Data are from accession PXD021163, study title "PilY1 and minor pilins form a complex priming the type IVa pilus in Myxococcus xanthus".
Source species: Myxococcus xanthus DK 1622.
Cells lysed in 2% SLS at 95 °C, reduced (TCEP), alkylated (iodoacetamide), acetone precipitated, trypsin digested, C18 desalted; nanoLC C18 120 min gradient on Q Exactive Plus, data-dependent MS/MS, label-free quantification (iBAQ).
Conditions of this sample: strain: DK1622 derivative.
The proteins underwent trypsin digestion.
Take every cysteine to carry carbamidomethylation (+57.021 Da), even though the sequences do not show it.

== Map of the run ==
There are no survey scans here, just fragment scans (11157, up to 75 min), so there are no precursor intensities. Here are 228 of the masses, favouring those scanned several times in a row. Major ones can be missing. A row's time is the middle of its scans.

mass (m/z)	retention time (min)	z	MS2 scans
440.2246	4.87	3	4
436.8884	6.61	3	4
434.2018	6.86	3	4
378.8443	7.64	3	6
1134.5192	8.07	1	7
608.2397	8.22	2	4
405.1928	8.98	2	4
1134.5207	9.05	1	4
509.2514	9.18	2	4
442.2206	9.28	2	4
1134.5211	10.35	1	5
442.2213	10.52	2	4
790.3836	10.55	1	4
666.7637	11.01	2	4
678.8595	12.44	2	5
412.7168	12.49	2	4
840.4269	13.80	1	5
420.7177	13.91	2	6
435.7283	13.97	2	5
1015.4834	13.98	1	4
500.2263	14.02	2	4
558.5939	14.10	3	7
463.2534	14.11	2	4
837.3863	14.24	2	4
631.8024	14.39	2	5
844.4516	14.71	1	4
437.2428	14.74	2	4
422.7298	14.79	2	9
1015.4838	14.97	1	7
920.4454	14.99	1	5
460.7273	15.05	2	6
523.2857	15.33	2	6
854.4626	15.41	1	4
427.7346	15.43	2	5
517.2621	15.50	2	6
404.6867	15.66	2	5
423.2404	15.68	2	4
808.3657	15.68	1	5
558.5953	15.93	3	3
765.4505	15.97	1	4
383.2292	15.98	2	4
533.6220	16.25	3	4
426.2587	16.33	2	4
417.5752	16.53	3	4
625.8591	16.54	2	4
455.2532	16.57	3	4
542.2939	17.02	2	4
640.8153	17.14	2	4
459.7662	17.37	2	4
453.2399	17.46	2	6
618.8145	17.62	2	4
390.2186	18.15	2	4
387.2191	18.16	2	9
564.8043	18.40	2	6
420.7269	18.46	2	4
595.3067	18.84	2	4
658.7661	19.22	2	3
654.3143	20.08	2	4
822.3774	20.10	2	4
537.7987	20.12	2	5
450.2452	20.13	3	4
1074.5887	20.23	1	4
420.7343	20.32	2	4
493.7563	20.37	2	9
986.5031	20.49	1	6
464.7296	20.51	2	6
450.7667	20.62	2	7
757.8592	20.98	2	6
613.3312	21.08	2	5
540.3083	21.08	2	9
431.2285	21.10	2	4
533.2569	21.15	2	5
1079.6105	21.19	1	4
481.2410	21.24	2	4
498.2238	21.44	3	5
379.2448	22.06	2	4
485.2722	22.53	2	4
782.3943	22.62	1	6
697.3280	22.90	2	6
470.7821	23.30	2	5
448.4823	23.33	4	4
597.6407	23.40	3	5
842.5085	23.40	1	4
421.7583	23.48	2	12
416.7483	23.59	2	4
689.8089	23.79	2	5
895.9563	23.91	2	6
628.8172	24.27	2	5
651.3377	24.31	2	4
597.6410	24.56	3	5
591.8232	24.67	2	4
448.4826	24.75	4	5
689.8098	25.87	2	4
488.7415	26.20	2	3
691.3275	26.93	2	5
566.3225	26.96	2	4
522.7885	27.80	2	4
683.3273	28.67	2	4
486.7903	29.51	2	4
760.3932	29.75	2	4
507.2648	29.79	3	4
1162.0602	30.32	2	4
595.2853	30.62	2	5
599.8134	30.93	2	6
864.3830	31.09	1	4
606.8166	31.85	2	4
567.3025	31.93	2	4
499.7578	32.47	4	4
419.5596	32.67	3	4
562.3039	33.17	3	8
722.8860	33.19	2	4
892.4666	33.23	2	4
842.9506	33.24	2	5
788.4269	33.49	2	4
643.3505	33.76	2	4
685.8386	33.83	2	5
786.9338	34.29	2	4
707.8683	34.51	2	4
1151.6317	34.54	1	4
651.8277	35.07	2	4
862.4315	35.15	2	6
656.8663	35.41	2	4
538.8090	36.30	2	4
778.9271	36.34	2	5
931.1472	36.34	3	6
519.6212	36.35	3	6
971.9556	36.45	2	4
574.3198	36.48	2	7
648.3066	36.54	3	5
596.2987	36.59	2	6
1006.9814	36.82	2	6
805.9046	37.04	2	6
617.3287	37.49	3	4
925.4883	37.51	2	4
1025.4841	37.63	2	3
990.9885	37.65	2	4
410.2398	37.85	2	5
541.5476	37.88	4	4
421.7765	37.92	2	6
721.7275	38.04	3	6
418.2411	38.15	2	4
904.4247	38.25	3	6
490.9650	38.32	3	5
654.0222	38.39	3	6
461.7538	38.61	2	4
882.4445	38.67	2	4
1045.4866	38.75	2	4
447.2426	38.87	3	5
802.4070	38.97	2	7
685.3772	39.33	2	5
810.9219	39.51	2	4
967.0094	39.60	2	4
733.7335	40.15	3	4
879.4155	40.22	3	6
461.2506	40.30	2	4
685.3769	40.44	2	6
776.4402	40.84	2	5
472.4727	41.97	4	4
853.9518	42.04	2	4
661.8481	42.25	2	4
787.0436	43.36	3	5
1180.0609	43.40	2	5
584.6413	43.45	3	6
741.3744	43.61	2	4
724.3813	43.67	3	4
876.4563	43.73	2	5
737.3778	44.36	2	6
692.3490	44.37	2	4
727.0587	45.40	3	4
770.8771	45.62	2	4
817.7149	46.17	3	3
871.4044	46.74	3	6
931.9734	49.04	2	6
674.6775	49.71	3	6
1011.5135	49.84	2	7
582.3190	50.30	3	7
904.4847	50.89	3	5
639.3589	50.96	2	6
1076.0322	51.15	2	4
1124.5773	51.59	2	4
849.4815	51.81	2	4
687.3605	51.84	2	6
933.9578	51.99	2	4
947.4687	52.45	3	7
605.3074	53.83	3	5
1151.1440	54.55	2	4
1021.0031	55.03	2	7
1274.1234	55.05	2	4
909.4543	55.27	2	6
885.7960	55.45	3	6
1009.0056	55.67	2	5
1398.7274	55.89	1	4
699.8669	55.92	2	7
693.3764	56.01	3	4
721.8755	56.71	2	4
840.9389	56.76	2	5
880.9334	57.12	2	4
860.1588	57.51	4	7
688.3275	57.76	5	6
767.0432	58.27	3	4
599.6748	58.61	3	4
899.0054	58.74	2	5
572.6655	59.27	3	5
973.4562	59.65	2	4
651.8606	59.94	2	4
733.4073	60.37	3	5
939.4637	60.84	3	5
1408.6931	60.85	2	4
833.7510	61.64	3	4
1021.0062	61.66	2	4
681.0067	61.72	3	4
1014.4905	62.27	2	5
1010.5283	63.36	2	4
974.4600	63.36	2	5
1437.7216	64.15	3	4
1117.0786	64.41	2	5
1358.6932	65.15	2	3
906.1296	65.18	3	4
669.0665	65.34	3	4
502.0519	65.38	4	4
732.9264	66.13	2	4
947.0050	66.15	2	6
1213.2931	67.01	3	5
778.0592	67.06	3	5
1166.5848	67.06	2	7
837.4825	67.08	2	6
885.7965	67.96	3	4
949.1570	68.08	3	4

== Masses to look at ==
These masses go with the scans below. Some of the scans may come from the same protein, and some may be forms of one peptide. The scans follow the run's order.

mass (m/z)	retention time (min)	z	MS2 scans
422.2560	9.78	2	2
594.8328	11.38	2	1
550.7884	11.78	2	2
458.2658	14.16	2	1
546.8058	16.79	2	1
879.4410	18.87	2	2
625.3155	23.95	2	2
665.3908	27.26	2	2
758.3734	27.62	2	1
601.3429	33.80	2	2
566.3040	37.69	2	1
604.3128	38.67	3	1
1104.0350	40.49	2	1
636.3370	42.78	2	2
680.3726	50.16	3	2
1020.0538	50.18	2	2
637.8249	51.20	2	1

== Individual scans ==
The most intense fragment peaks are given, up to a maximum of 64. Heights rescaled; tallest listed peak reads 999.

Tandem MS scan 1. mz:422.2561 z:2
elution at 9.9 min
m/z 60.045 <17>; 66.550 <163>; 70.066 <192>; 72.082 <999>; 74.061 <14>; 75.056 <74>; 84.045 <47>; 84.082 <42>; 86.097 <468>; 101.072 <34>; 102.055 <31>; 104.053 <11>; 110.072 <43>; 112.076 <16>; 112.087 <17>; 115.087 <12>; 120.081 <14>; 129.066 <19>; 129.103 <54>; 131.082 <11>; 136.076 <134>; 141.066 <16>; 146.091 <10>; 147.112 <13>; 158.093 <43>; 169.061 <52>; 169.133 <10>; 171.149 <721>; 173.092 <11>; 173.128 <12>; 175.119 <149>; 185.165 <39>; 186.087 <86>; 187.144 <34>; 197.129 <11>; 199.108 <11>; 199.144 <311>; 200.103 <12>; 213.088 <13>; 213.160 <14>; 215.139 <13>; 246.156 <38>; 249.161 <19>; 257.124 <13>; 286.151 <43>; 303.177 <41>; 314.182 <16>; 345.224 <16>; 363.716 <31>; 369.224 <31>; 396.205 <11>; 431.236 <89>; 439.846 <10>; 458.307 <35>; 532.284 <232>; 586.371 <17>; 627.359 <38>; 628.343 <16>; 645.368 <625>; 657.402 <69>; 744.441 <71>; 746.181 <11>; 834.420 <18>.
Top hit: VVLTQQR
ID confidence: very strong
Fragment matches: [(72.082, "Imm-V"), (74.061, "Imm-T"), (84.045, "Imm-Q-NH3"), (86.097, "Imm-L/I"), (101.072, "Imm-Q"), (112.087, "Imm-R-NH3"), (158.093, "y(1)-NH3+"), (171.149, "a(2)+"), (175.119, "y(1)+"), (185.165, "int(VL-CO)"), (187.144, "int(LT-CO)"), (197.129, "int(LT-H2O)"), (199.144, "b(2)+"), (213.160, "int(VL)"), (215.139, "int(LT)"), (257.124, "int(QQ)"), (286.151, "y(2)-NH3+"), (303.177, "y(2)+"), (314.182, "y(5)-H2O++"), (363.716, "y(6)-H2O++"), (431.236, "y(3)+"), (532.284, "y(4)+"), (627.359, "y(5)-H2O+"), (628.343, "y(5)-NH3+"), (645.368, "y(5)+"), (744.441, "y(6)+")]

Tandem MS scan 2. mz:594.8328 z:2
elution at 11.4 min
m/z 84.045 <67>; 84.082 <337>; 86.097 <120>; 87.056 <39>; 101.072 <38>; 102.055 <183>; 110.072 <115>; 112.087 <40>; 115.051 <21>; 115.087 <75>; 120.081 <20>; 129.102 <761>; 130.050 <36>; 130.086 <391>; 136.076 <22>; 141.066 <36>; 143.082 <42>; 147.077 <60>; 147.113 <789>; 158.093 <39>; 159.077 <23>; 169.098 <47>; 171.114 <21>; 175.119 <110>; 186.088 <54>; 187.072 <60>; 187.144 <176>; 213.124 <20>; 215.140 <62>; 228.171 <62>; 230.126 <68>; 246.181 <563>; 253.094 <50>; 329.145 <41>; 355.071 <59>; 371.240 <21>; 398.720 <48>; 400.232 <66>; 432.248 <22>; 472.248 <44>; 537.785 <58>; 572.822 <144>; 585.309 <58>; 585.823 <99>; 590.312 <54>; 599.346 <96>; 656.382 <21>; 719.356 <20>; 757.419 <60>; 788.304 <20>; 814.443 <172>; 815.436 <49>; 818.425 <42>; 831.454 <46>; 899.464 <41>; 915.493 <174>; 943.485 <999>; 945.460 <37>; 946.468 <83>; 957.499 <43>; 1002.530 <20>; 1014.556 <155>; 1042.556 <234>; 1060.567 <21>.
Top hit: TIRVEGTGEVK
ID confidence: very strong
Fragment matches: [(84.045, "Imm-E-H2O"), (84.082, "Imm-K-NH3"), (86.097, "Imm-L/I"), (102.055, "Imm-E"), (112.087, "Imm-R-NH3"), (129.102, "y(1)-H2O+"), (130.086, "y(1)-NH3+"), (141.066, "int(GT-H2O)"), (147.113, "y(1)+"), (159.077, "int(GT)"), (187.072, "int(EG)"), (187.144, "a(2)+"), (215.140, "b(2)+"), (228.171, "y(2)-H2O+"), (246.181, "y(2)+"), (371.240, "b(3)+"), (398.720, "b(8)-H2O++"), (432.248, "y(4)+"), (472.248, "b(9)++"), (585.823, "prec-H2O++"), (590.312, "y(6)+"), (599.346, "b(5)+"), (656.382, "b(6)+"), (719.356, "y(7)+"), (757.419, "b(7)+"), (814.443, "b(8)+"), (818.425, "y(8)+"), (915.493, "a(9)+"), (943.485, "b(9)+"), (957.499, "y(9)-NH3+"), (1014.556, "a(10)+"), (1042.556, "b(10)+")]

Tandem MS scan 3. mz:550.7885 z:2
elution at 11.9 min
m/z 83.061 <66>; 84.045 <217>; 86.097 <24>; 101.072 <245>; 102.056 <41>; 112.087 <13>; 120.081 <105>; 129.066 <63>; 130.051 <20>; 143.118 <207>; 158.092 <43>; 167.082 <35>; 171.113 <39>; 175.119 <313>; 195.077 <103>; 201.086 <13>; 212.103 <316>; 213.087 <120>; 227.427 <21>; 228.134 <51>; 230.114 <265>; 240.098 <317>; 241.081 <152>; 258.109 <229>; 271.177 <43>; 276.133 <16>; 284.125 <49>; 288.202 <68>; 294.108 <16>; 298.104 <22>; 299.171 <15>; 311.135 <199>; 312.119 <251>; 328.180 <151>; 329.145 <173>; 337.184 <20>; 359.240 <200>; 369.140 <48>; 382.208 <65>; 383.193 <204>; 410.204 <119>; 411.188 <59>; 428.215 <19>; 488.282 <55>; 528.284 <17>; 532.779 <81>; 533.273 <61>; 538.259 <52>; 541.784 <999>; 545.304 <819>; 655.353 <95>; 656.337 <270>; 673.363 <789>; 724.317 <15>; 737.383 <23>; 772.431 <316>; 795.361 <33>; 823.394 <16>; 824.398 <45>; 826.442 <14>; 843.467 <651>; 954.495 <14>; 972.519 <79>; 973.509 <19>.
Top hit: QEAVQGEALR
ID confidence: very strong
Fragment matches: [(84.045, "Imm-E-H2O"), (86.097, "Imm-L/I"), (101.072, "a(1)+"), (102.056, "Imm-E"), (112.087, "Imm-R-NH3"), (143.118, "int(AV-CO)"), (158.092, "y(1)-NH3+"), (171.113, "int(AV)"), (175.119, "y(1)+"), (201.086, "int(EA)"), (228.134, "int(VQ)"), (230.114, "a(2)+"), (240.098, "b(2)-H2O+"), (241.081, "b(2)-NH3+"), (258.109, "b(2)+"), (271.177, "y(2)-NH3+"), (288.202, "y(2)+"), (299.171, "int(AVQ)"), (311.135, "b(3)-H2O+"), (312.119, "b(3)-NH3+"), (328.180, "y(6)-H2O++"), (329.145, "b(3)+"), (337.184, "y(6)++"), (359.240, "y(3)+"), (410.204, "b(4)-H2O+"), (411.188, "b(4)-NH3+"), (428.215, "b(4)+"), (488.282, "y(4)+"), (528.284, "y(5)-NH3+"), (538.259, "b(5)-H2O+"), (541.784, "prec-H2O++"), (545.304, "y(5)+"), (655.353, "y(6)-H2O+"), (656.337, "y(6)-NH3+"), (673.363, "y(6)+"), (772.431, "y(7)+"), (795.361, "b(8)-H2O+"), (826.442, "y(8)-NH3+"), (843.467, "y(8)+"), (954.495, "y(9)-H2O+"), (972.519, "y(9)+")]

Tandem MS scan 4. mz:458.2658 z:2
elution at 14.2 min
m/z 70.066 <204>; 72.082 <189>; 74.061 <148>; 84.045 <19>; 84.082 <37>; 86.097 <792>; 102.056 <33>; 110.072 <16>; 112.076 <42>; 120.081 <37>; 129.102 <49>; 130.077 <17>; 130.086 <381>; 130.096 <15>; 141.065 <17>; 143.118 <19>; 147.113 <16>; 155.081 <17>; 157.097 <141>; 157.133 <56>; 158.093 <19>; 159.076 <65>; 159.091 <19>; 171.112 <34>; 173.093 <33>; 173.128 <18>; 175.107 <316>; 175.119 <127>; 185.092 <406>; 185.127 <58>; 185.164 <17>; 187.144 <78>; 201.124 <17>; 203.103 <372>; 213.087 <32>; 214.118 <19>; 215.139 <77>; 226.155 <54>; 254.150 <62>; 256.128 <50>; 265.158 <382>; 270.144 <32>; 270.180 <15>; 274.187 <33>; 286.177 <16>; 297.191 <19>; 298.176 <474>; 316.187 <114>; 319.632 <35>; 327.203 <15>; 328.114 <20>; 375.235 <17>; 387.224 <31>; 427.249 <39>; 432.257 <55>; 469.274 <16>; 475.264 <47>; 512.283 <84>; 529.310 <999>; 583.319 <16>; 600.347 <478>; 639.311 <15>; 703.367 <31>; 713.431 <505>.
Top hit: TTLAPGTVR
ID confidence: very strong
Fragment matches: [(70.066, "Imm-P"), (72.082, "Imm-V"), (74.061, "a(1)+"), (86.097, "Imm-L/I"), (141.065, "int(GT-H2O)"), (155.081, "int(PG)"), (157.133, "int(LA-CO)"), (158.093, "y(1)-NH3+"), (159.076, "int(GT)"), (173.128, "int(TV-CO)"), (175.107, "a(2)+"), (175.119, "y(1)+"), (185.092, "b(2)-H2O+"), (185.127, "int(LA)"), (187.144, "int(TL-CO)"), (201.124, "int(TV)"), (203.103, "b(2)+"), (215.139, "int(TL)"), (256.128, "int(PGT)"), (265.158, "y(5)++"), (274.187, "y(2)+"), (286.177, "int(TLA)"), (298.176, "b(3)-H2O+"), (316.187, "b(3)+"), (375.235, "y(3)+"), (387.224, "b(4)+"), (432.257, "y(4)+"), (512.283, "y(5)-NH3+"), (529.310, "y(5)+"), (583.319, "y(6)-NH3+"), (600.347, "y(6)+"), (713.431, "y(7)+")]

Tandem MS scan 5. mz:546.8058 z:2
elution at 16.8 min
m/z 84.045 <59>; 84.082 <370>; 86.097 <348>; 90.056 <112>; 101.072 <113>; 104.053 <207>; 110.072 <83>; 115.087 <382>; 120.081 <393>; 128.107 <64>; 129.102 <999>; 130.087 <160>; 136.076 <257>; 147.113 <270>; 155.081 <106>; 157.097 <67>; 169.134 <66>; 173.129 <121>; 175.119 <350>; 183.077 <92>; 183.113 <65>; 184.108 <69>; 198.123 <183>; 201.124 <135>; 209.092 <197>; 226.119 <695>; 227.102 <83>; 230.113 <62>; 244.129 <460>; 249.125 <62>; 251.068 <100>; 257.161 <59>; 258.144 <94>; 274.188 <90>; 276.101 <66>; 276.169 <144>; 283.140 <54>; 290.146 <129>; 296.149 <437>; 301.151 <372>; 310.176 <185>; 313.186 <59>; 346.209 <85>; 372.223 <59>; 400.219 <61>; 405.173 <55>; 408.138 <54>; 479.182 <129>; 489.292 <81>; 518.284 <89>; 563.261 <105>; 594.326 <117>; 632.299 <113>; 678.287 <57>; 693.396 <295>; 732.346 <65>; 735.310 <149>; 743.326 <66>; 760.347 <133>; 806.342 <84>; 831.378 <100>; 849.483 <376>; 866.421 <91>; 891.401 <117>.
Top hit: DKGVVGNIYK
ID confidence: very strong
Fragment matches: [(84.082, "Imm-K-NH3"), (86.097, "Imm-L/I"), (129.102, "y(1)-H2O+"), (130.087, "y(1)-NH3+"), (136.076, "Imm-Y"), (147.113, "y(1)+"), (226.119, "b(2)-H2O+"), (227.102, "b(2)-NH3+"), (244.129, "b(2)+"), (283.140, "b(3)-H2O+"), (301.151, "b(3)+"), (310.176, "y(2)+"), (313.186, "int(GVVG)"), (372.223, "a(4)+"), (400.219, "b(4)+"), (489.292, "y(9)++"), (594.326, "y(5)+"), (693.396, "y(6)+"), (849.483, "y(8)+")]

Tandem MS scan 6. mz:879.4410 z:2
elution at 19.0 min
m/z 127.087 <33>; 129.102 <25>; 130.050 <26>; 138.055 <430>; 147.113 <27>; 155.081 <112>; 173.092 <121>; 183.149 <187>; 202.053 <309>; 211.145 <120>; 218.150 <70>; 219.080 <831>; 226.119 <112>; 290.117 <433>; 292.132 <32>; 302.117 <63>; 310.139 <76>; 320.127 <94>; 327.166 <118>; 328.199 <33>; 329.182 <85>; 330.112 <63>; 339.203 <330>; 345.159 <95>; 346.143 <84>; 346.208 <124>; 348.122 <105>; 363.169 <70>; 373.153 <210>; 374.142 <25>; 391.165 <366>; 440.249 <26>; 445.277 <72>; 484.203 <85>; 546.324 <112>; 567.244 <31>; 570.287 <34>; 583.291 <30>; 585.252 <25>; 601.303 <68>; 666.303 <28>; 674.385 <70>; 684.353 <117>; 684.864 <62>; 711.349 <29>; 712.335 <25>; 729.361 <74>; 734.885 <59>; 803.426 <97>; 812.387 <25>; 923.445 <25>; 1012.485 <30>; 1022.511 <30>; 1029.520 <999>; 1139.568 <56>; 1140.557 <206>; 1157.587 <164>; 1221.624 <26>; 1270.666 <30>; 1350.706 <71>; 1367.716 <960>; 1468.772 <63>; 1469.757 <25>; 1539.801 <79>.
Top hit: AM[+15.9949]ATPIQPEEQTVQAK
ID confidence: very strong
Fragment matches: [(129.102, "y(1)-H2O+"), (147.113, "y(1)+"), (155.081, "b(2)-CH4SO+"), (173.092, "int(AT)"), (183.149, "int(PI-CO)"), (211.145, "int(PI)"), (218.150, "y(2)+"), (219.080, "b(2)+"), (226.119, "b(3)-CH4SO+"), (290.117, "b(3)+"), (302.117, "int(M[+15.9949]AT-H2O)"), (320.127, "int(M[+15.9949]AT)"), (327.166, "b(4)-CH4SO+"), (328.199, "y(3)-H2O+"), (329.182, "y(3)-NH3+"), (339.203, "int(PIQ)"), (346.208, "y(3)+"), (363.169, "a(4)+"), (373.153, "b(4)-H2O+"), (391.165, "b(4)+"), (440.249, "int(TPIQ)"), (445.277, "y(4)+"), (484.203, "int(QPEE)"), (546.324, "y(5)+"), (570.287, "y(10)-H2O++"), (583.291, "b(6)-H2O+"), (585.252, "int(PEEQT)"), (601.303, "b(6)+"), (674.385, "y(6)+"), (711.349, "b(7)-H2O+"), (712.335, "b(7)-NH3+"), (729.361, "b(7)+"), (734.885, "y(13)++"), (803.426, "y(7)+"), (1029.520, "y(9)+"), (1139.568, "y(10)-H2O+"), (1140.557, "y(10)-NH3+"), (1157.587, "y(10)+"), (1270.666, "y(11)+"), (1367.716, "y(12)+"), (1468.772, "y(13)+"), (1539.801, "y(14)+")]

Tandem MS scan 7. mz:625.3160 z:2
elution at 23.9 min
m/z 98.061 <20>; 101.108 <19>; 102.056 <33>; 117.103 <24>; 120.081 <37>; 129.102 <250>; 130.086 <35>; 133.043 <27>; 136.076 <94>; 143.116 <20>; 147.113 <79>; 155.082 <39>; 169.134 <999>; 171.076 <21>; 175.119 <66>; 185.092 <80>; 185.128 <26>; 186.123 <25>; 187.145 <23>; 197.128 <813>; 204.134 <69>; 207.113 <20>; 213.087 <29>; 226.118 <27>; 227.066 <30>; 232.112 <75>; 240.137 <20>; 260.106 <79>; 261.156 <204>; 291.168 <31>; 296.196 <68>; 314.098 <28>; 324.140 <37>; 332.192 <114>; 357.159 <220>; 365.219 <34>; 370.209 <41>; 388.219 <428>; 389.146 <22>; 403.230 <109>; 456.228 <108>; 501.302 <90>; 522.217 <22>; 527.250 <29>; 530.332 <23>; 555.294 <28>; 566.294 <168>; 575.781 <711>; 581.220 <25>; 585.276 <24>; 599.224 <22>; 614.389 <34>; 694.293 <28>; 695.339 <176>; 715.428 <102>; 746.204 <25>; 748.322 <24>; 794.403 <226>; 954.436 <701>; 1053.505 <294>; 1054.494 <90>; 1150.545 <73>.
Top hit: VPVCVEYAAGGK
ID confidence: very strong
Fragment matches: [(101.108, "Imm-K"), (102.056, "Imm-E"), (129.102, "y(1)-H2O+"), (130.086, "y(1)-NH3+"), (133.043, "Imm-C(cam)"), (136.076, "Imm-Y"), (147.113, "y(1)+"), (169.134, "a(2)+"), (186.123, "y(2)-H2O+"), (197.128, "b(2)+"), (204.134, "y(2)+"), (232.112, "int(VC-CO)"), (260.106, "int(VC)"), (261.156, "y(3)+"), (296.196, "b(3)+"), (332.192, "y(4)+"), (357.159, "int(PVC)"), (389.146, "int(CVE)"), (403.230, "y(5)+"), (456.228, "b(4)+"), (527.250, "y(10)++"), (555.294, "b(5)+"), (566.294, "y(6)+"), (575.781, "y(11)++"), (695.339, "y(7)+"), (794.403, "y(8)+"), (954.436, "y(9)+"), (1053.505, "y(10)+"), (1150.545, "y(11)+")]

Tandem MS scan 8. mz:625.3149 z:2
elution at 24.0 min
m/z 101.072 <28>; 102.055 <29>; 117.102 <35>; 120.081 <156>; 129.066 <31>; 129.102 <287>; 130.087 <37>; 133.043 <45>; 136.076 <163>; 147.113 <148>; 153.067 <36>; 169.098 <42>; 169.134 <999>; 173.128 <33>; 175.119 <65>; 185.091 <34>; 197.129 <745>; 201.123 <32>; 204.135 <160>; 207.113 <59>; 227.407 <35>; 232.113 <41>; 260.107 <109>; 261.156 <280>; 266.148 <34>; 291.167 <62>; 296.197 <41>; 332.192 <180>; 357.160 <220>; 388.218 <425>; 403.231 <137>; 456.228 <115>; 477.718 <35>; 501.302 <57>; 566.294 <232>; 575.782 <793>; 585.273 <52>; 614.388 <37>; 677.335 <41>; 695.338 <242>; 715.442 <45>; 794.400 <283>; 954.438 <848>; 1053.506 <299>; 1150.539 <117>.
The same precursor as scan 7 and at about the same time. Recurring here: scan 7's y(4)+, y(5)+, y(6)+, y(7)+, y(8)+, y(9)+, y(10)+ and y(11)++.
Top hit: VPVCVEYAAGGK
ID confidence: very strong
Fragment matches: [(101.072, "int(AG-CO)"), (102.055, "Imm-E"), (129.066, "int(AG)"), (129.102, "y(1)-H2O+"), (130.087, "y(1)-NH3+"), (133.043, "Imm-C(cam)"), (136.076, "Imm-Y"), (147.113, "y(1)+"), (169.134, "a(2)+"), (197.129, "b(2)+"), (204.135, "y(2)+"), (232.113, "int(VC-CO)"), (260.107, "int(VC)"), (261.156, "y(3)+"), (296.197, "b(3)+"), (332.192, "y(4)+"), (357.160, "int(PVC)"), (403.231, "y(5)+"), (456.228, "b(4)+"), (477.718, "y(9)++"), (566.294, "y(6)+"), (575.782, "y(11)++"), (585.273, "int(PVCVE)"), (695.338, "y(7)+"), (794.400, "y(8)+"), (954.438, "y(9)+"), (1053.506, "y(10)+")]

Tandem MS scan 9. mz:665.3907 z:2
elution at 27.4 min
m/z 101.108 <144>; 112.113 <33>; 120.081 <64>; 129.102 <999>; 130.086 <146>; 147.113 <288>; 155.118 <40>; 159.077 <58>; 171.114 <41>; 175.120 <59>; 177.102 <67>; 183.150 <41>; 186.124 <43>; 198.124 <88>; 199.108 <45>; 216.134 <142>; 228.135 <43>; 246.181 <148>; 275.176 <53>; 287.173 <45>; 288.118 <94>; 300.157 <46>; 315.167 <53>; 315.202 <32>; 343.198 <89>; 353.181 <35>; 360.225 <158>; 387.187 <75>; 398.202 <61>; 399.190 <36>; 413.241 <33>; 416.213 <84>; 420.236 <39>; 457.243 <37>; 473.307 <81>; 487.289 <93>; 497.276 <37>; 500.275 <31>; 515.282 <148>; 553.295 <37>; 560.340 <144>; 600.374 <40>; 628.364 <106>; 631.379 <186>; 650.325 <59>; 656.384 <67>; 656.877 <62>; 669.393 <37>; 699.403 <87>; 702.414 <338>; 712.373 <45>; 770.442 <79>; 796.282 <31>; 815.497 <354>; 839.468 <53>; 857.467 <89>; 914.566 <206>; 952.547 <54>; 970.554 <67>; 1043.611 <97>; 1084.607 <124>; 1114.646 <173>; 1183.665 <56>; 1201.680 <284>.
Top hit: KSAEVLAASLNVK
ID confidence: very strong
Fragment matches: [(101.108, "a(1)+"), (129.102, "y(1)-H2O+"), (130.086, "y(1)-NH3+"), (147.113, "y(1)+"), (159.077, "int(SA)"), (198.124, "b(2)-H2O+"), (199.108, "b(2)-NH3+"), (216.134, "b(2)+"), (228.135, "int(LN)"), (246.181, "y(2)+"), (287.173, "b(3)+"), (288.118, "int(SAE)"), (300.157, "int(AEV)"), (315.167, "int(SLN)"), (343.198, "y(3)-NH3+"), (360.225, "y(3)+"), (387.187, "int(SAEV)"), (398.202, "b(4)-H2O+"), (399.190, "b(4)-NH3+"), (413.241, "int(AEVL)"), (416.213, "b(4)+"), (420.236, "b(9)-H2O++"), (473.307, "y(4)+"), (487.289, "a(5)+"), (497.276, "b(5)-H2O+"), (515.282, "b(5)+"), (560.340, "y(5)+"), (600.374, "a(6)+"), (628.364, "b(6)+"), (631.379, "y(6)+"), (656.384, "prec-H2O++"), (656.877, "prec-NH3++"), (699.403, "b(7)+"), (702.414, "y(7)+"), (770.442, "b(8)+"), (815.497, "y(8)+"), (839.468, "b(9)-H2O+"), (857.467, "b(9)+"), (914.566, "y(9)+"), (952.547, "b(10)-H2O+"), (970.554, "b(10)+"), (1043.611, "y(10)+"), (1084.607, "b(11)+"), (1114.646, "y(11)+"), (1183.665, "b(12)+"), (1201.680, "y(12)+")]

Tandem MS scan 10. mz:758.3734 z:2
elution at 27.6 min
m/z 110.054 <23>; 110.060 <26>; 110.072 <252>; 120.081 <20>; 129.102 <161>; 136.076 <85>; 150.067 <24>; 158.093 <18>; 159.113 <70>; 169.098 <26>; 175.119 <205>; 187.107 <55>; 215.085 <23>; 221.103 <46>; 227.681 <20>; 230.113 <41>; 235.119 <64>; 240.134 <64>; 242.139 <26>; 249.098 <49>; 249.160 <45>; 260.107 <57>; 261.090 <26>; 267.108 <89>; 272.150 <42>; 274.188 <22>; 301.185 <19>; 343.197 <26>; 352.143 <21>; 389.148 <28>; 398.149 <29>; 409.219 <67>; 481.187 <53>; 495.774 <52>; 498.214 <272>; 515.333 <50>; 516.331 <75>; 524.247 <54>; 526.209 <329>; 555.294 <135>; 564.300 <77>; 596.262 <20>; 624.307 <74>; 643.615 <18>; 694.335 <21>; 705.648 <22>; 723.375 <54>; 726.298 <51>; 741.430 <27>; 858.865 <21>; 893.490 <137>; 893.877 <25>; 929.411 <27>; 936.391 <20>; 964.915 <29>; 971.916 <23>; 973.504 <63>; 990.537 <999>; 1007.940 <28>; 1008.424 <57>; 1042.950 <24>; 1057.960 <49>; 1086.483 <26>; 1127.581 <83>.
Top hit: GAMEHPGLVTFNSR
ID confidence: very strong
Fragment matches: [(110.072, "Imm-H"), (120.081, "Imm-F"), (158.093, "y(1)-NH3+"), (175.119, "y(1)+"), (235.119, "int(HP)"), (249.098, "int(EH-H2O)"), (260.107, "b(3)+"), (261.090, "int(ME)"), (267.108, "int(EH)"), (389.148, "b(4)+"), (398.149, "int(MEH)"), (495.774, "y(9)++"), (498.214, "a(5)+"), (526.209, "b(5)+"), (555.294, "y(10)-H2O++"), (564.300, "y(10)++"), (624.307, "y(5)+"), (694.335, "y(12)++"), (723.375, "y(6)+"), (893.490, "y(8)+"), (973.504, "y(9)-NH3+"), (990.537, "y(9)+"), (1127.581, "y(10)+")]

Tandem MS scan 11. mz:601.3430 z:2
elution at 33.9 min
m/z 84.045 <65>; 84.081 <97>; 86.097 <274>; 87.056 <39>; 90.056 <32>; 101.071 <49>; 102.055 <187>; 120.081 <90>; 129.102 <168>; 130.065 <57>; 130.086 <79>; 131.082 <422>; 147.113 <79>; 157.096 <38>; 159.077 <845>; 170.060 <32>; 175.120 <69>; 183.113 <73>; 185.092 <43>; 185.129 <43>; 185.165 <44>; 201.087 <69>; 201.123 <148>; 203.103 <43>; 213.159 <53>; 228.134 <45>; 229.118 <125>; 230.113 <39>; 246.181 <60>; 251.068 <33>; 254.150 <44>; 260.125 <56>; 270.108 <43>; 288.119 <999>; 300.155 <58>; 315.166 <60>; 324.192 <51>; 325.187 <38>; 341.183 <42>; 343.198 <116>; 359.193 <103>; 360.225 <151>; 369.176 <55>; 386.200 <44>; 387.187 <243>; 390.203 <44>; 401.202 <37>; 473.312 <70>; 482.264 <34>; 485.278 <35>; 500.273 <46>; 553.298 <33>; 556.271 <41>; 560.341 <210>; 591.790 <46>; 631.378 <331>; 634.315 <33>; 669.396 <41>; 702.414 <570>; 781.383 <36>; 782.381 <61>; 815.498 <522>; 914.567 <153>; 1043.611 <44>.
Compared with scan 9, this peptide measures about 128.10 Da lighter. The peaks in common include that scan's y(3)+, y(4)+, y(5)+, y(6)+, y(7)+, y(8)+, y(9)+ and y(10)+. Moved by the same mass: that scan's b(3)+ to 159.077 (b(2)+ here), b(4)+ to 288.119 (b(3)+ here), b(5)+ to 387.187 (b(4)+ here), b(6)+ to 500.273 (b(5)+ here).
Top hit: SAEVLAASLNVK
ID confidence: very strong
Fragment matches: [(84.045, "Imm-E-H2O"), (84.081, "Imm-K-NH3"), (86.097, "Imm-L/I"), (87.056, "Imm-N"), (102.055, "Imm-E"), (129.102, "y(1)-H2O+"), (130.086, "y(1)-NH3+"), (131.082, "a(2)+"), (147.113, "y(1)+"), (159.077, "b(2)+"), (183.113, "int(SL-H2O)"), (185.129, "int(LA)"), (185.165, "int(VL-CO)"), (201.087, "int(AE)"), (201.123, "int(SL)"), (213.159, "int(VL)"), (228.134, "int(LN)"), (229.118, "int(EV)"), (230.113, "int(AAS)"), (246.181, "y(2)+"), (260.125, "a(3)+"), (270.108, "b(3)-H2O+"), (288.119, "b(3)+"), (300.155, "int(AEV)"), (315.166, "int(SLN)"), (343.198, "y(3)-NH3+"), (359.193, "a(4)+"), (360.225, "y(3)+"), (369.176, "b(4)-H2O+"), (387.187, "b(4)+"), (473.312, "y(4)+"), (482.264, "b(5)-H2O+"), (500.273, "b(5)+"), (553.298, "b(6)-H2O+"), (560.341, "y(5)+"), (631.378, "y(6)+"), (702.414, "y(7)+"), (815.498, "y(8)+"), (914.567, "y(9)+"), (1043.611, "y(10)+")]

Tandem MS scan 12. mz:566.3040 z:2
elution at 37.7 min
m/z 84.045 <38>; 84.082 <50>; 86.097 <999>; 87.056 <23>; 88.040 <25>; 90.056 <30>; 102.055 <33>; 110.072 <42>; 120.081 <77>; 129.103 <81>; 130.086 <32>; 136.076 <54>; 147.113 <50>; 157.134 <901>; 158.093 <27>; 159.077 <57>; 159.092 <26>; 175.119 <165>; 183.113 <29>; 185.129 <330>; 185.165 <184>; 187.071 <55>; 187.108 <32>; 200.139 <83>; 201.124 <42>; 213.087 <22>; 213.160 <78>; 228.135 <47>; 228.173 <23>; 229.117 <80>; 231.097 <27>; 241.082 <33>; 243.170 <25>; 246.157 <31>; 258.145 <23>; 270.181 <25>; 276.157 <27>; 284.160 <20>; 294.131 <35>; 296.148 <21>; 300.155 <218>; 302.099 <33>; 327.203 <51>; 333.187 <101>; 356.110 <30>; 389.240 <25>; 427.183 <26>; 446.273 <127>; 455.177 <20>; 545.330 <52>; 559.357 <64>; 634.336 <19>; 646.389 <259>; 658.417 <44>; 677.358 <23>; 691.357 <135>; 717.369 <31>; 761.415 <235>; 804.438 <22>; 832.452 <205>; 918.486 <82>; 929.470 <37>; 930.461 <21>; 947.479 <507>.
Top hit: ALDADSLLSAR
ID confidence: very strong
Fragment matches: [(86.097, "Imm-L/I"), (88.040, "Imm-D"), (157.134, "a(2)+"), (158.093, "y(1)-NH3+"), (159.077, "int(SA)"), (175.119, "y(1)+"), (183.113, "int(SL-H2O)"), (185.129, "b(2)+"), (187.071, "int(DA)"), (201.124, "int(SL)"), (229.117, "int(LD)"), (246.157, "y(2)+"), (300.155, "b(3)+"), (302.099, "int(DAD)"), (333.187, "y(3)+"), (446.273, "y(4)+"), (559.357, "y(5)+"), (646.389, "y(6)+"), (761.415, "y(7)+"), (832.452, "y(8)+"), (929.470, "y(9)-H2O+"), (930.461, "y(9)-NH3+"), (947.479, "y(9)+")]

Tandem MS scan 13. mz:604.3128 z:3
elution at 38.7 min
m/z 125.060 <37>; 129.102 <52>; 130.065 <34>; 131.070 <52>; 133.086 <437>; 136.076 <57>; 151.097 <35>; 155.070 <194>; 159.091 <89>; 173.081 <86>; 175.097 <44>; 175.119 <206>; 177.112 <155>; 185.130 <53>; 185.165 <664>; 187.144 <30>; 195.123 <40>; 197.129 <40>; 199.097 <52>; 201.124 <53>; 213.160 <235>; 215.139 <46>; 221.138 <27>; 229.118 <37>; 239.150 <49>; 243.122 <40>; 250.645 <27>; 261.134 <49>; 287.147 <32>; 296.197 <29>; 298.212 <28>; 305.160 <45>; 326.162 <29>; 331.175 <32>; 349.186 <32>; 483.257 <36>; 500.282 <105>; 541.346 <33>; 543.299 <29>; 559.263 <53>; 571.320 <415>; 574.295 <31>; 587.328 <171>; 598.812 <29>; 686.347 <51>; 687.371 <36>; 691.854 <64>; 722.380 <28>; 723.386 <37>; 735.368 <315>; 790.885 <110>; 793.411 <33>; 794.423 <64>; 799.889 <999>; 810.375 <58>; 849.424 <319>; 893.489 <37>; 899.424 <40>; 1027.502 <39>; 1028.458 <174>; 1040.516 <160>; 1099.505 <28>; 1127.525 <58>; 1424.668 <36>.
Top hit: IVESWRPAWDAPVER
ID confidence: very strong
Fragment matches: [(159.091, "Imm-W"), (175.119, "y(1)+"), (185.165, "a(2)+"), (197.129, "int(PV)"), (201.124, "int(VE-CO)"), (213.160, "b(2)+"), (229.118, "int(VE)"), (250.645, "y(4)++"), (483.257, "y(4)-NH3+"), (500.282, "y(4)+"), (559.263, "int(ESWR)"), (571.320, "y(5)+"), (598.812, "y(10)++"), (686.347, "y(6)+"), (691.854, "y(11)++"), (735.368, "y(12)++"), (790.885, "y(13)-H2O++"), (799.889, "y(13)++"), (849.424, "y(14)++"), (1040.516, "y(9)+")]

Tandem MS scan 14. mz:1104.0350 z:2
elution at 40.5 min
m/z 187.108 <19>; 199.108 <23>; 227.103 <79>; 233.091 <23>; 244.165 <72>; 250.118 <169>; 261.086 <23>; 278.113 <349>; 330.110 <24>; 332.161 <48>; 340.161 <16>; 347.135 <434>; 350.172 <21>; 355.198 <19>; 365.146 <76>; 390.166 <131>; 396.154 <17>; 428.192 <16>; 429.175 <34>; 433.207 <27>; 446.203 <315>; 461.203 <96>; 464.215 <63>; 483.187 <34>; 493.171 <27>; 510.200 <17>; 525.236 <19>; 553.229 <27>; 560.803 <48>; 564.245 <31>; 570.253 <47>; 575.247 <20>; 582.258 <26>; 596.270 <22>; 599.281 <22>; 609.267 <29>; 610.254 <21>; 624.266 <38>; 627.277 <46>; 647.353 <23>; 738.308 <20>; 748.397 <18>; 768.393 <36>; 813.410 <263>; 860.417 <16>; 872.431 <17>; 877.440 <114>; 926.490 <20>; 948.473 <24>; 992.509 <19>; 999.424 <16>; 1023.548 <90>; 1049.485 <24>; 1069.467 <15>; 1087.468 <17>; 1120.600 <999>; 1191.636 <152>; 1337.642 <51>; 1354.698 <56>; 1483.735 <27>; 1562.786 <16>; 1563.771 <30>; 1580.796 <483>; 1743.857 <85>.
Top hit: NYSVYPEYAPPLPNQTEPK
ID confidence: very strong
Fragment matches: [(187.108, "int(SV)"), (199.108, "int(PE-CO)"), (227.103, "int(PE)"), (244.165, "y(2)+"), (250.118, "a(2)+"), (261.086, "b(2)-NH3+"), (278.113, "b(2)+"), (332.161, "int(YAP)"), (340.161, "int(PNQ)"), (347.135, "b(3)-H2O+"), (350.172, "int(YSV)"), (355.198, "y(3)-H2O+"), (365.146, "b(3)+"), (390.166, "int(YPE)"), (446.203, "b(4)-H2O+"), (461.203, "int(PEYA)"), (464.215, "b(4)+"), (553.229, "int(YPEY)"), (560.803, "y(10)++"), (570.253, "int(PNQTE)"), (599.281, "a(5)+"), (609.267, "b(5)-H2O+"), (610.254, "b(5)-NH3+"), (627.277, "b(5)+"), (647.353, "int(PPLPNQ)"), (813.410, "y(7)+"), (872.431, "y(15)++"), (926.490, "y(8)+"), (1023.548, "y(9)+"), (1069.467, "b(9)-H2O+"), (1087.468, "b(9)+"), (1120.600, "y(10)+"), (1191.636, "y(11)+"), (1354.698, "y(12)+"), (1483.735, "y(13)+"), (1562.786, "y(14)-H2O+"), (1563.771, "y(14)-NH3+"), (1580.796, "y(14)+"), (1743.857, "y(15)+")]

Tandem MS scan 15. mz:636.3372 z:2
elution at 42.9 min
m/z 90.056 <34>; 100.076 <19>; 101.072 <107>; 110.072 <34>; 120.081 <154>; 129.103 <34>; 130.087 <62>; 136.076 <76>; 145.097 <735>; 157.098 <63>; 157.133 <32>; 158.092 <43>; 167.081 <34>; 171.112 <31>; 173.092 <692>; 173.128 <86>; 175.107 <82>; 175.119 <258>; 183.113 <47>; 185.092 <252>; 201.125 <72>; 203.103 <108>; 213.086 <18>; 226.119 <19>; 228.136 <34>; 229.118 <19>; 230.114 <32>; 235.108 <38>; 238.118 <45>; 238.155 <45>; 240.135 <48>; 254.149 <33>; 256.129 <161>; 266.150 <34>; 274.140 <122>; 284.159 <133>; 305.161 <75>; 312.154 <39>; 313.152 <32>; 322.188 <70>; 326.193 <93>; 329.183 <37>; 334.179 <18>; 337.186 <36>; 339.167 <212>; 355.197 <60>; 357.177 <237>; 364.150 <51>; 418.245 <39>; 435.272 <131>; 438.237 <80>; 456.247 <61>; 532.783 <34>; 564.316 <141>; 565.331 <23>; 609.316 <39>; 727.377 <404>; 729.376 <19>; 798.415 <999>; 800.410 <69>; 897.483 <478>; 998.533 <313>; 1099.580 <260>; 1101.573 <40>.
Top hit: TATTVAYEIFR
ID confidence: very strong
Fragment matches: [(120.081, "Imm-F"), (136.076, "Imm-Y"), (145.097, "a(2)+"), (158.092, "y(1)-NH3+"), (171.112, "int(VA)"), (173.092, "b(2)+"), (173.128, "int(TV-CO)"), (175.107, "int(TT-CO)"), (175.119, "y(1)+"), (183.113, "int(TV-H2O)"), (185.092, "int(TT-H2O)"), (201.125, "int(TV)"), (203.103, "int(TT)"), (235.108, "int(AY)"), (256.129, "b(3)-H2O+"), (274.140, "b(3)+"), (305.161, "y(2)-NH3+"), (322.188, "y(2)+"), (334.179, "int(VAY)"), (357.177, "b(4)-H2O+"), (364.150, "int(AYE)"), (418.245, "y(3)-NH3+"), (435.272, "y(3)+"), (456.247, "b(5)-H2O+"), (564.316, "y(4)+"), (727.377, "y(5)+"), (798.415, "y(6)+"), (897.483, "y(7)+"), (998.533, "y(8)+"), (1099.580, "y(9)+")]

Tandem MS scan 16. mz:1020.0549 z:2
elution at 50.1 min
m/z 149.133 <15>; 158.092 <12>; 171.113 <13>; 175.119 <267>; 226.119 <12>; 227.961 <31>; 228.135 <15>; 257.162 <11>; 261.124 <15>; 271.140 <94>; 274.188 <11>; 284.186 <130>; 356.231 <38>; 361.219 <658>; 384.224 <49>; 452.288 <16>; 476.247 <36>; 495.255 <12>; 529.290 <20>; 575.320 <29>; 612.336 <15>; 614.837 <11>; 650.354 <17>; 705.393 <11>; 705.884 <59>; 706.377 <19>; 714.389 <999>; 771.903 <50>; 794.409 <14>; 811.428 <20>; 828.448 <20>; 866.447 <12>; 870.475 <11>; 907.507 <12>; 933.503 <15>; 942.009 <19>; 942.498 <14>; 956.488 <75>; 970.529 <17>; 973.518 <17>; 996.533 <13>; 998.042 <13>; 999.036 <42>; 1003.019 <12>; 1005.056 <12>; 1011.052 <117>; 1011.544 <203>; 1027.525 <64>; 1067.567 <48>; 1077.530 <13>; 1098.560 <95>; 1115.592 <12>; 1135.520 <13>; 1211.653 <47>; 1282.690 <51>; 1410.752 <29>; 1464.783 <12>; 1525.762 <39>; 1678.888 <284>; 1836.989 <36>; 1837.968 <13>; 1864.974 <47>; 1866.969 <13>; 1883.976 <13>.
Top hit: VGNLLDQALAAGANRVDSVR
ID confidence: very strong
Fragment matches: [(158.092, "y(1)-NH3+"), (175.119, "y(1)+"), (228.135, "int(NL)"), (257.162, "y(2)-NH3+"), (271.140, "b(3)+"), (274.188, "y(2)+"), (356.231, "a(4)+"), (361.219, "y(3)+"), (384.224, "b(4)+"), (476.247, "y(4)+"), (575.320, "y(5)+"), (612.336, "b(6)+"), (614.837, "y(12)++"), (650.354, "y(13)++"), (714.389, "y(14)++"), (771.903, "y(15)++"), (794.409, "b(8)-NH3+"), (811.428, "b(8)+"), (828.448, "y(16)++"), (933.503, "y(18)-NH3++"), (942.009, "y(18)++"), (956.488, "y(9)-NH3+"), (973.518, "y(9)+"), (1011.052, "prec-H2O++"), (1011.544, "prec-NH3++"), (1027.525, "y(10)-NH3+"), (1098.560, "y(11)-NH3+"), (1115.592, "y(11)+"), (1211.653, "y(12)-NH3+"), (1282.690, "y(13)-NH3+"), (1410.752, "y(14)-NH3+"), (1464.783, "b(15)+"), (1525.762, "y(15)-NH3+"), (1678.888, "b(17)+"), (1836.989, "a(19)+"), (1864.974, "b(19)+")]

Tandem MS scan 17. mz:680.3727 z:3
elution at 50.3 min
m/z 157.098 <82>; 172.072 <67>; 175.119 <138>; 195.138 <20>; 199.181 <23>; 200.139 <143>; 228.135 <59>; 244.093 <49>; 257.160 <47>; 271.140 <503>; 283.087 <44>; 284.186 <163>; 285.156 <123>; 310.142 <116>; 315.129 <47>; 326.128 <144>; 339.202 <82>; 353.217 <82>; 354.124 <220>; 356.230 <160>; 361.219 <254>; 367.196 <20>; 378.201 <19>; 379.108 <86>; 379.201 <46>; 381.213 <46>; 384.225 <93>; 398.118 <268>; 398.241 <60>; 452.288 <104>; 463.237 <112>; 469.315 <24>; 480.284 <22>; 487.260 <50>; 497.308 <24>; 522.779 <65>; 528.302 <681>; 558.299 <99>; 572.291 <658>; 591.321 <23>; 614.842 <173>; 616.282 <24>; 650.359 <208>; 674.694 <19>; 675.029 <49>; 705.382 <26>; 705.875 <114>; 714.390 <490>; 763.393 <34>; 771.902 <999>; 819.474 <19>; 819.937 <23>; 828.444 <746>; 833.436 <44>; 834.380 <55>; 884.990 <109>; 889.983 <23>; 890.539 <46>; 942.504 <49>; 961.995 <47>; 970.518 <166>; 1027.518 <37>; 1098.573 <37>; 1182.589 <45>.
The same neutral mass as scan 16, in a different charge state and at about the same time. Shared peaks include scan 16's b(4)+, y(1)+, y(3)+, y(12)++, y(13)++, y(14)++, y(15)++ and y(16)++.
Top hit: VGNLLDQALAAGANRVDSVR
ID confidence: very strong
Fragment matches: [(157.098, "b(2)+"), (172.072, "int(GN)"), (175.119, "y(1)+"), (200.139, "int(NL-CO)"), (228.135, "int(NL)"), (244.093, "int(DQ)"), (257.160, "y(2)-NH3+"), (271.140, "b(3)+"), (285.156, "int(GNL)"), (315.129, "int(DQA)"), (356.230, "a(4)+"), (361.219, "y(3)+"), (367.196, "b(4)-NH3+"), (384.225, "b(4)+"), (398.241, "int(GNLL)"), (469.315, "a(5)+"), (480.284, "b(5)-NH3+"), (487.260, "y(9)++"), (497.308, "b(5)+"), (522.779, "y(10)++"), (558.299, "y(11)++"), (614.842, "y(12)++"), (650.359, "y(13)++"), (674.694, "prec-NH3+++"), (705.382, "y(14)-H2O++"), (705.875, "y(14)-NH3++"), (714.390, "y(14)++"), (763.393, "y(15)-NH3++"), (771.902, "y(15)++"), (819.937, "y(16)-NH3++"), (828.444, "y(16)++"), (884.990, "y(17)++"), (970.518, "y(19)++"), (1027.518, "y(10)-NH3+"), (1098.573, "y(11)-NH3+")]

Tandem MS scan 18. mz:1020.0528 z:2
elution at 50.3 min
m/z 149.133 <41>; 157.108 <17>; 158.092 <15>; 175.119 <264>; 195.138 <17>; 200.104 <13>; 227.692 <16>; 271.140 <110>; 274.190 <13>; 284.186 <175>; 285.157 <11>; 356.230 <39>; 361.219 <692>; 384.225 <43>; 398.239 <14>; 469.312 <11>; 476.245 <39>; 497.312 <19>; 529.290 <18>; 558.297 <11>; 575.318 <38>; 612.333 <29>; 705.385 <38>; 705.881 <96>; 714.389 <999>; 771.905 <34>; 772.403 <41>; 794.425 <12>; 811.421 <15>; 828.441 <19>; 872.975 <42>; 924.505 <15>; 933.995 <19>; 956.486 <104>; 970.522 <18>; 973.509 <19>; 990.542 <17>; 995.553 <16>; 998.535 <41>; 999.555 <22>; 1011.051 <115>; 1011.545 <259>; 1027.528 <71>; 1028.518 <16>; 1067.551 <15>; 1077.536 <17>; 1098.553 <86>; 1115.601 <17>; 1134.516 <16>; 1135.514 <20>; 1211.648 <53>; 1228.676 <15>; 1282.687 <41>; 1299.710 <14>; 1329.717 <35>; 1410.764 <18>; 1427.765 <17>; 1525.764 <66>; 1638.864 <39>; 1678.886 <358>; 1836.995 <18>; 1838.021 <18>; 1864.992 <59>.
The same precursor as scan 16 and at about the same time. Recurring here: scan 16's y(3)+, y(4)+, y(5)+, y(9)+, y(11)+, y(14)++, y(15)++ and y(16)++.
Top hit: VGNLLDQALAAGANRVDSVR
ID confidence: very strong
Fragment matches: [(157.108, "y(1)-H2O+"), (158.092, "y(1)-NH3+"), (175.119, "y(1)+"), (200.104, "int(QA)"), (271.140, "b(3)+"), (274.190, "y(2)+"), (285.157, "int(GNL)"), (356.230, "a(4)+"), (361.219, "y(3)+"), (384.225, "b(4)+"), (398.239, "int(GNLL)"), (469.312, "a(5)+"), (476.245, "y(4)+"), (497.312, "b(5)+"), (558.297, "y(11)++"), (575.318, "y(5)+"), (612.333, "b(6)+"), (705.385, "y(14)-H2O++"), (705.881, "y(14)-NH3++"), (714.389, "y(14)++"), (771.905, "y(15)++"), (772.403, "y(15)++ M+1"), (811.421, "b(8)+"), (828.441, "y(16)++"), (924.505, "b(9)+"), (956.486, "y(9)-NH3+"), (970.522, "y(19)++"), (973.509, "y(9)+"), (995.553, "b(10)+"), (1011.051, "prec-H2O++"), (1011.545, "prec-NH3++"), (1027.528, "y(10)-NH3+"), (1098.553, "y(11)-NH3+"), (1115.601, "y(11)+"), (1211.648, "y(12)-NH3+"), (1228.676, "y(12)+"), (1282.687, "y(13)-NH3+"), (1299.710, "y(13)+"), (1410.764, "y(14)-NH3+"), (1427.765, "y(14)+"), (1525.764, "y(15)-NH3+"), (1638.864, "y(16)-NH3+"), (1678.886, "b(17)+"), (1836.995, "a(19)+"), (1864.992, "b(19)+")]

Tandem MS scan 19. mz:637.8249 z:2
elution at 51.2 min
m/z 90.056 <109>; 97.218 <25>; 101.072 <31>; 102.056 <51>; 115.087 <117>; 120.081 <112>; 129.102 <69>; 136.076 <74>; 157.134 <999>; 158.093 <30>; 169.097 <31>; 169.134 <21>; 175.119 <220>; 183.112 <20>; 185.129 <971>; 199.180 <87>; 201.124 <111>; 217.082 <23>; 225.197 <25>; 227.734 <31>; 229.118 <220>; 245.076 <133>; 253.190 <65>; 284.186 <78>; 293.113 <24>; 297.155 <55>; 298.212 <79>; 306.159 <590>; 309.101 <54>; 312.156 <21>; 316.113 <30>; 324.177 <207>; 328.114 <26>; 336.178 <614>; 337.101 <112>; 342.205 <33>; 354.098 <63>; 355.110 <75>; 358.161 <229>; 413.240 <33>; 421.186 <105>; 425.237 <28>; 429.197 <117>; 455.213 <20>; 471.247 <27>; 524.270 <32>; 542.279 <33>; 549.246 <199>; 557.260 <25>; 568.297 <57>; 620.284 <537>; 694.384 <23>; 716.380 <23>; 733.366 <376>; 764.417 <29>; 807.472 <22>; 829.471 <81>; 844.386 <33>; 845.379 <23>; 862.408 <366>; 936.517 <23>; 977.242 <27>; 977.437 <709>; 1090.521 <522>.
Top hit: ALLDELAQDMR
ID confidence: very strong
Fragment matches: [(101.072, "Imm-Q"), (102.056, "Imm-E"), (157.134, "a(2)+"), (158.093, "y(1)-NH3+"), (175.119, "y(1)+"), (185.129, "b(2)+"), (201.124, "int(LD-CO)"), (217.082, "int(DE-CO)"), (229.118, "int(LD)"), (245.076, "int(DE)"), (298.212, "b(3)+"), (306.159, "y(2)+"), (342.205, "int(LLD)"), (358.161, "int(LDE)"), (413.240, "b(4)+"), (421.186, "y(3)+"), (429.197, "int(DELA)"), (471.247, "int(LLDE)"), (524.270, "b(5)-H2O+"), (542.279, "b(5)+"), (549.246, "y(4)+"), (620.284, "y(5)+"), (733.366, "y(6)+"), (845.379, "y(7)-NH3+"), (862.408, "y(7)+"), (977.437, "y(8)+"), (1090.521, "y(9)+")]

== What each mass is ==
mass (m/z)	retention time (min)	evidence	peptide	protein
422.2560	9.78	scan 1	VVLTQQR	Aminopeptidase (Q1CWF2)
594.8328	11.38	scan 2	TIRVEGTGEVK	28 kDa outer membrane protein (Q1CWA7)
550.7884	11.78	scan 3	QEAVQGEALR	28 kDa outer membrane protein (Q1CWA7)
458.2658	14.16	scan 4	TTLAPGTVR	N-acetylmuramoyl-L-alanine amidase (Q1D8J2)
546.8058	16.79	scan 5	DKGVVGNIYK	Ribonuclease, Rne/Rng family (Q1D0P4)
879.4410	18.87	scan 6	AM[+15.9949]ATPIQPEEQTVQAK	28 kDa outer membrane protein (Q1CWA7)
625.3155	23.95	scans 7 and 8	VPVCVEYAAGGK	Aminopeptidase (Q1CWF2)
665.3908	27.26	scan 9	KSAEVLAASLNVK	28 kDa outer membrane protein (Q1CWA7)
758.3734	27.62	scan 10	GAMEHPGLVTFNSR	Aminopeptidase (Q1CWF2)
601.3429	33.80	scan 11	SAEVLAASLNVK	28 kDa outer membrane protein (Q1CWA7)
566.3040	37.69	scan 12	ALDADSLLSAR	Aminopeptidase (Q1CWF2)
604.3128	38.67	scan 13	IVESWRPAWDAPVER	Aminopeptidase (Q1CWF2)
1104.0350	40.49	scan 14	NYSVYPEYAPPLPNQTEPK	28 kDa outer membrane protein (Q1CWA7)
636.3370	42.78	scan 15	TATTVAYEIFR	Ribonuclease, Rne/Rng family (Q1D0P4)
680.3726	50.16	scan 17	VGNLLDQALAAGANRVDSVR	28 kDa outer membrane protein (Q1CWA7)
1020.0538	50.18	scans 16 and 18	VGNLLDQALAAGANRVDSVR	28 kDa outer membrane protein (Q1CWA7)
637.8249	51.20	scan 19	ALLDELAQDMR	N-acetylmuramoyl-L-alanine amidase (Q1D8J2)

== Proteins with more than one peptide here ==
- Scans 1, 7, 8, 10, 12 and 13: 5 peptides of Aminopeptidase (MXAN_7158, Q1CWF2). These scans cover residues 306-319, 375-389, 396-406, 508-514 and 530-541 of its 917 residues.
- Scans 2, 3, 6, 9, 11, 14, 16, 17 and 18: 7 peptides of 28 kDa outer membrane protein (MXAN_7203, Q1CWA7). These scans cover residues 41-51, 102-120, 140-159, 165-174, 182-194 and 225-240 of its 248 residues.
- Scans 4 and 19: 2 peptides of N-acetylmuramoyl-L-alanine amidase (MXAN_2814, Q1D8J2). These scans cover residues 344-354 and 496-504 of its 867 residues.
- Scans 5 and 15: 2 peptides of Ribonuclease, Rne/Rng family (MXAN_5640, Q1D0P4). These scans cover residues 34-43 and 682-692 of its 936 residues.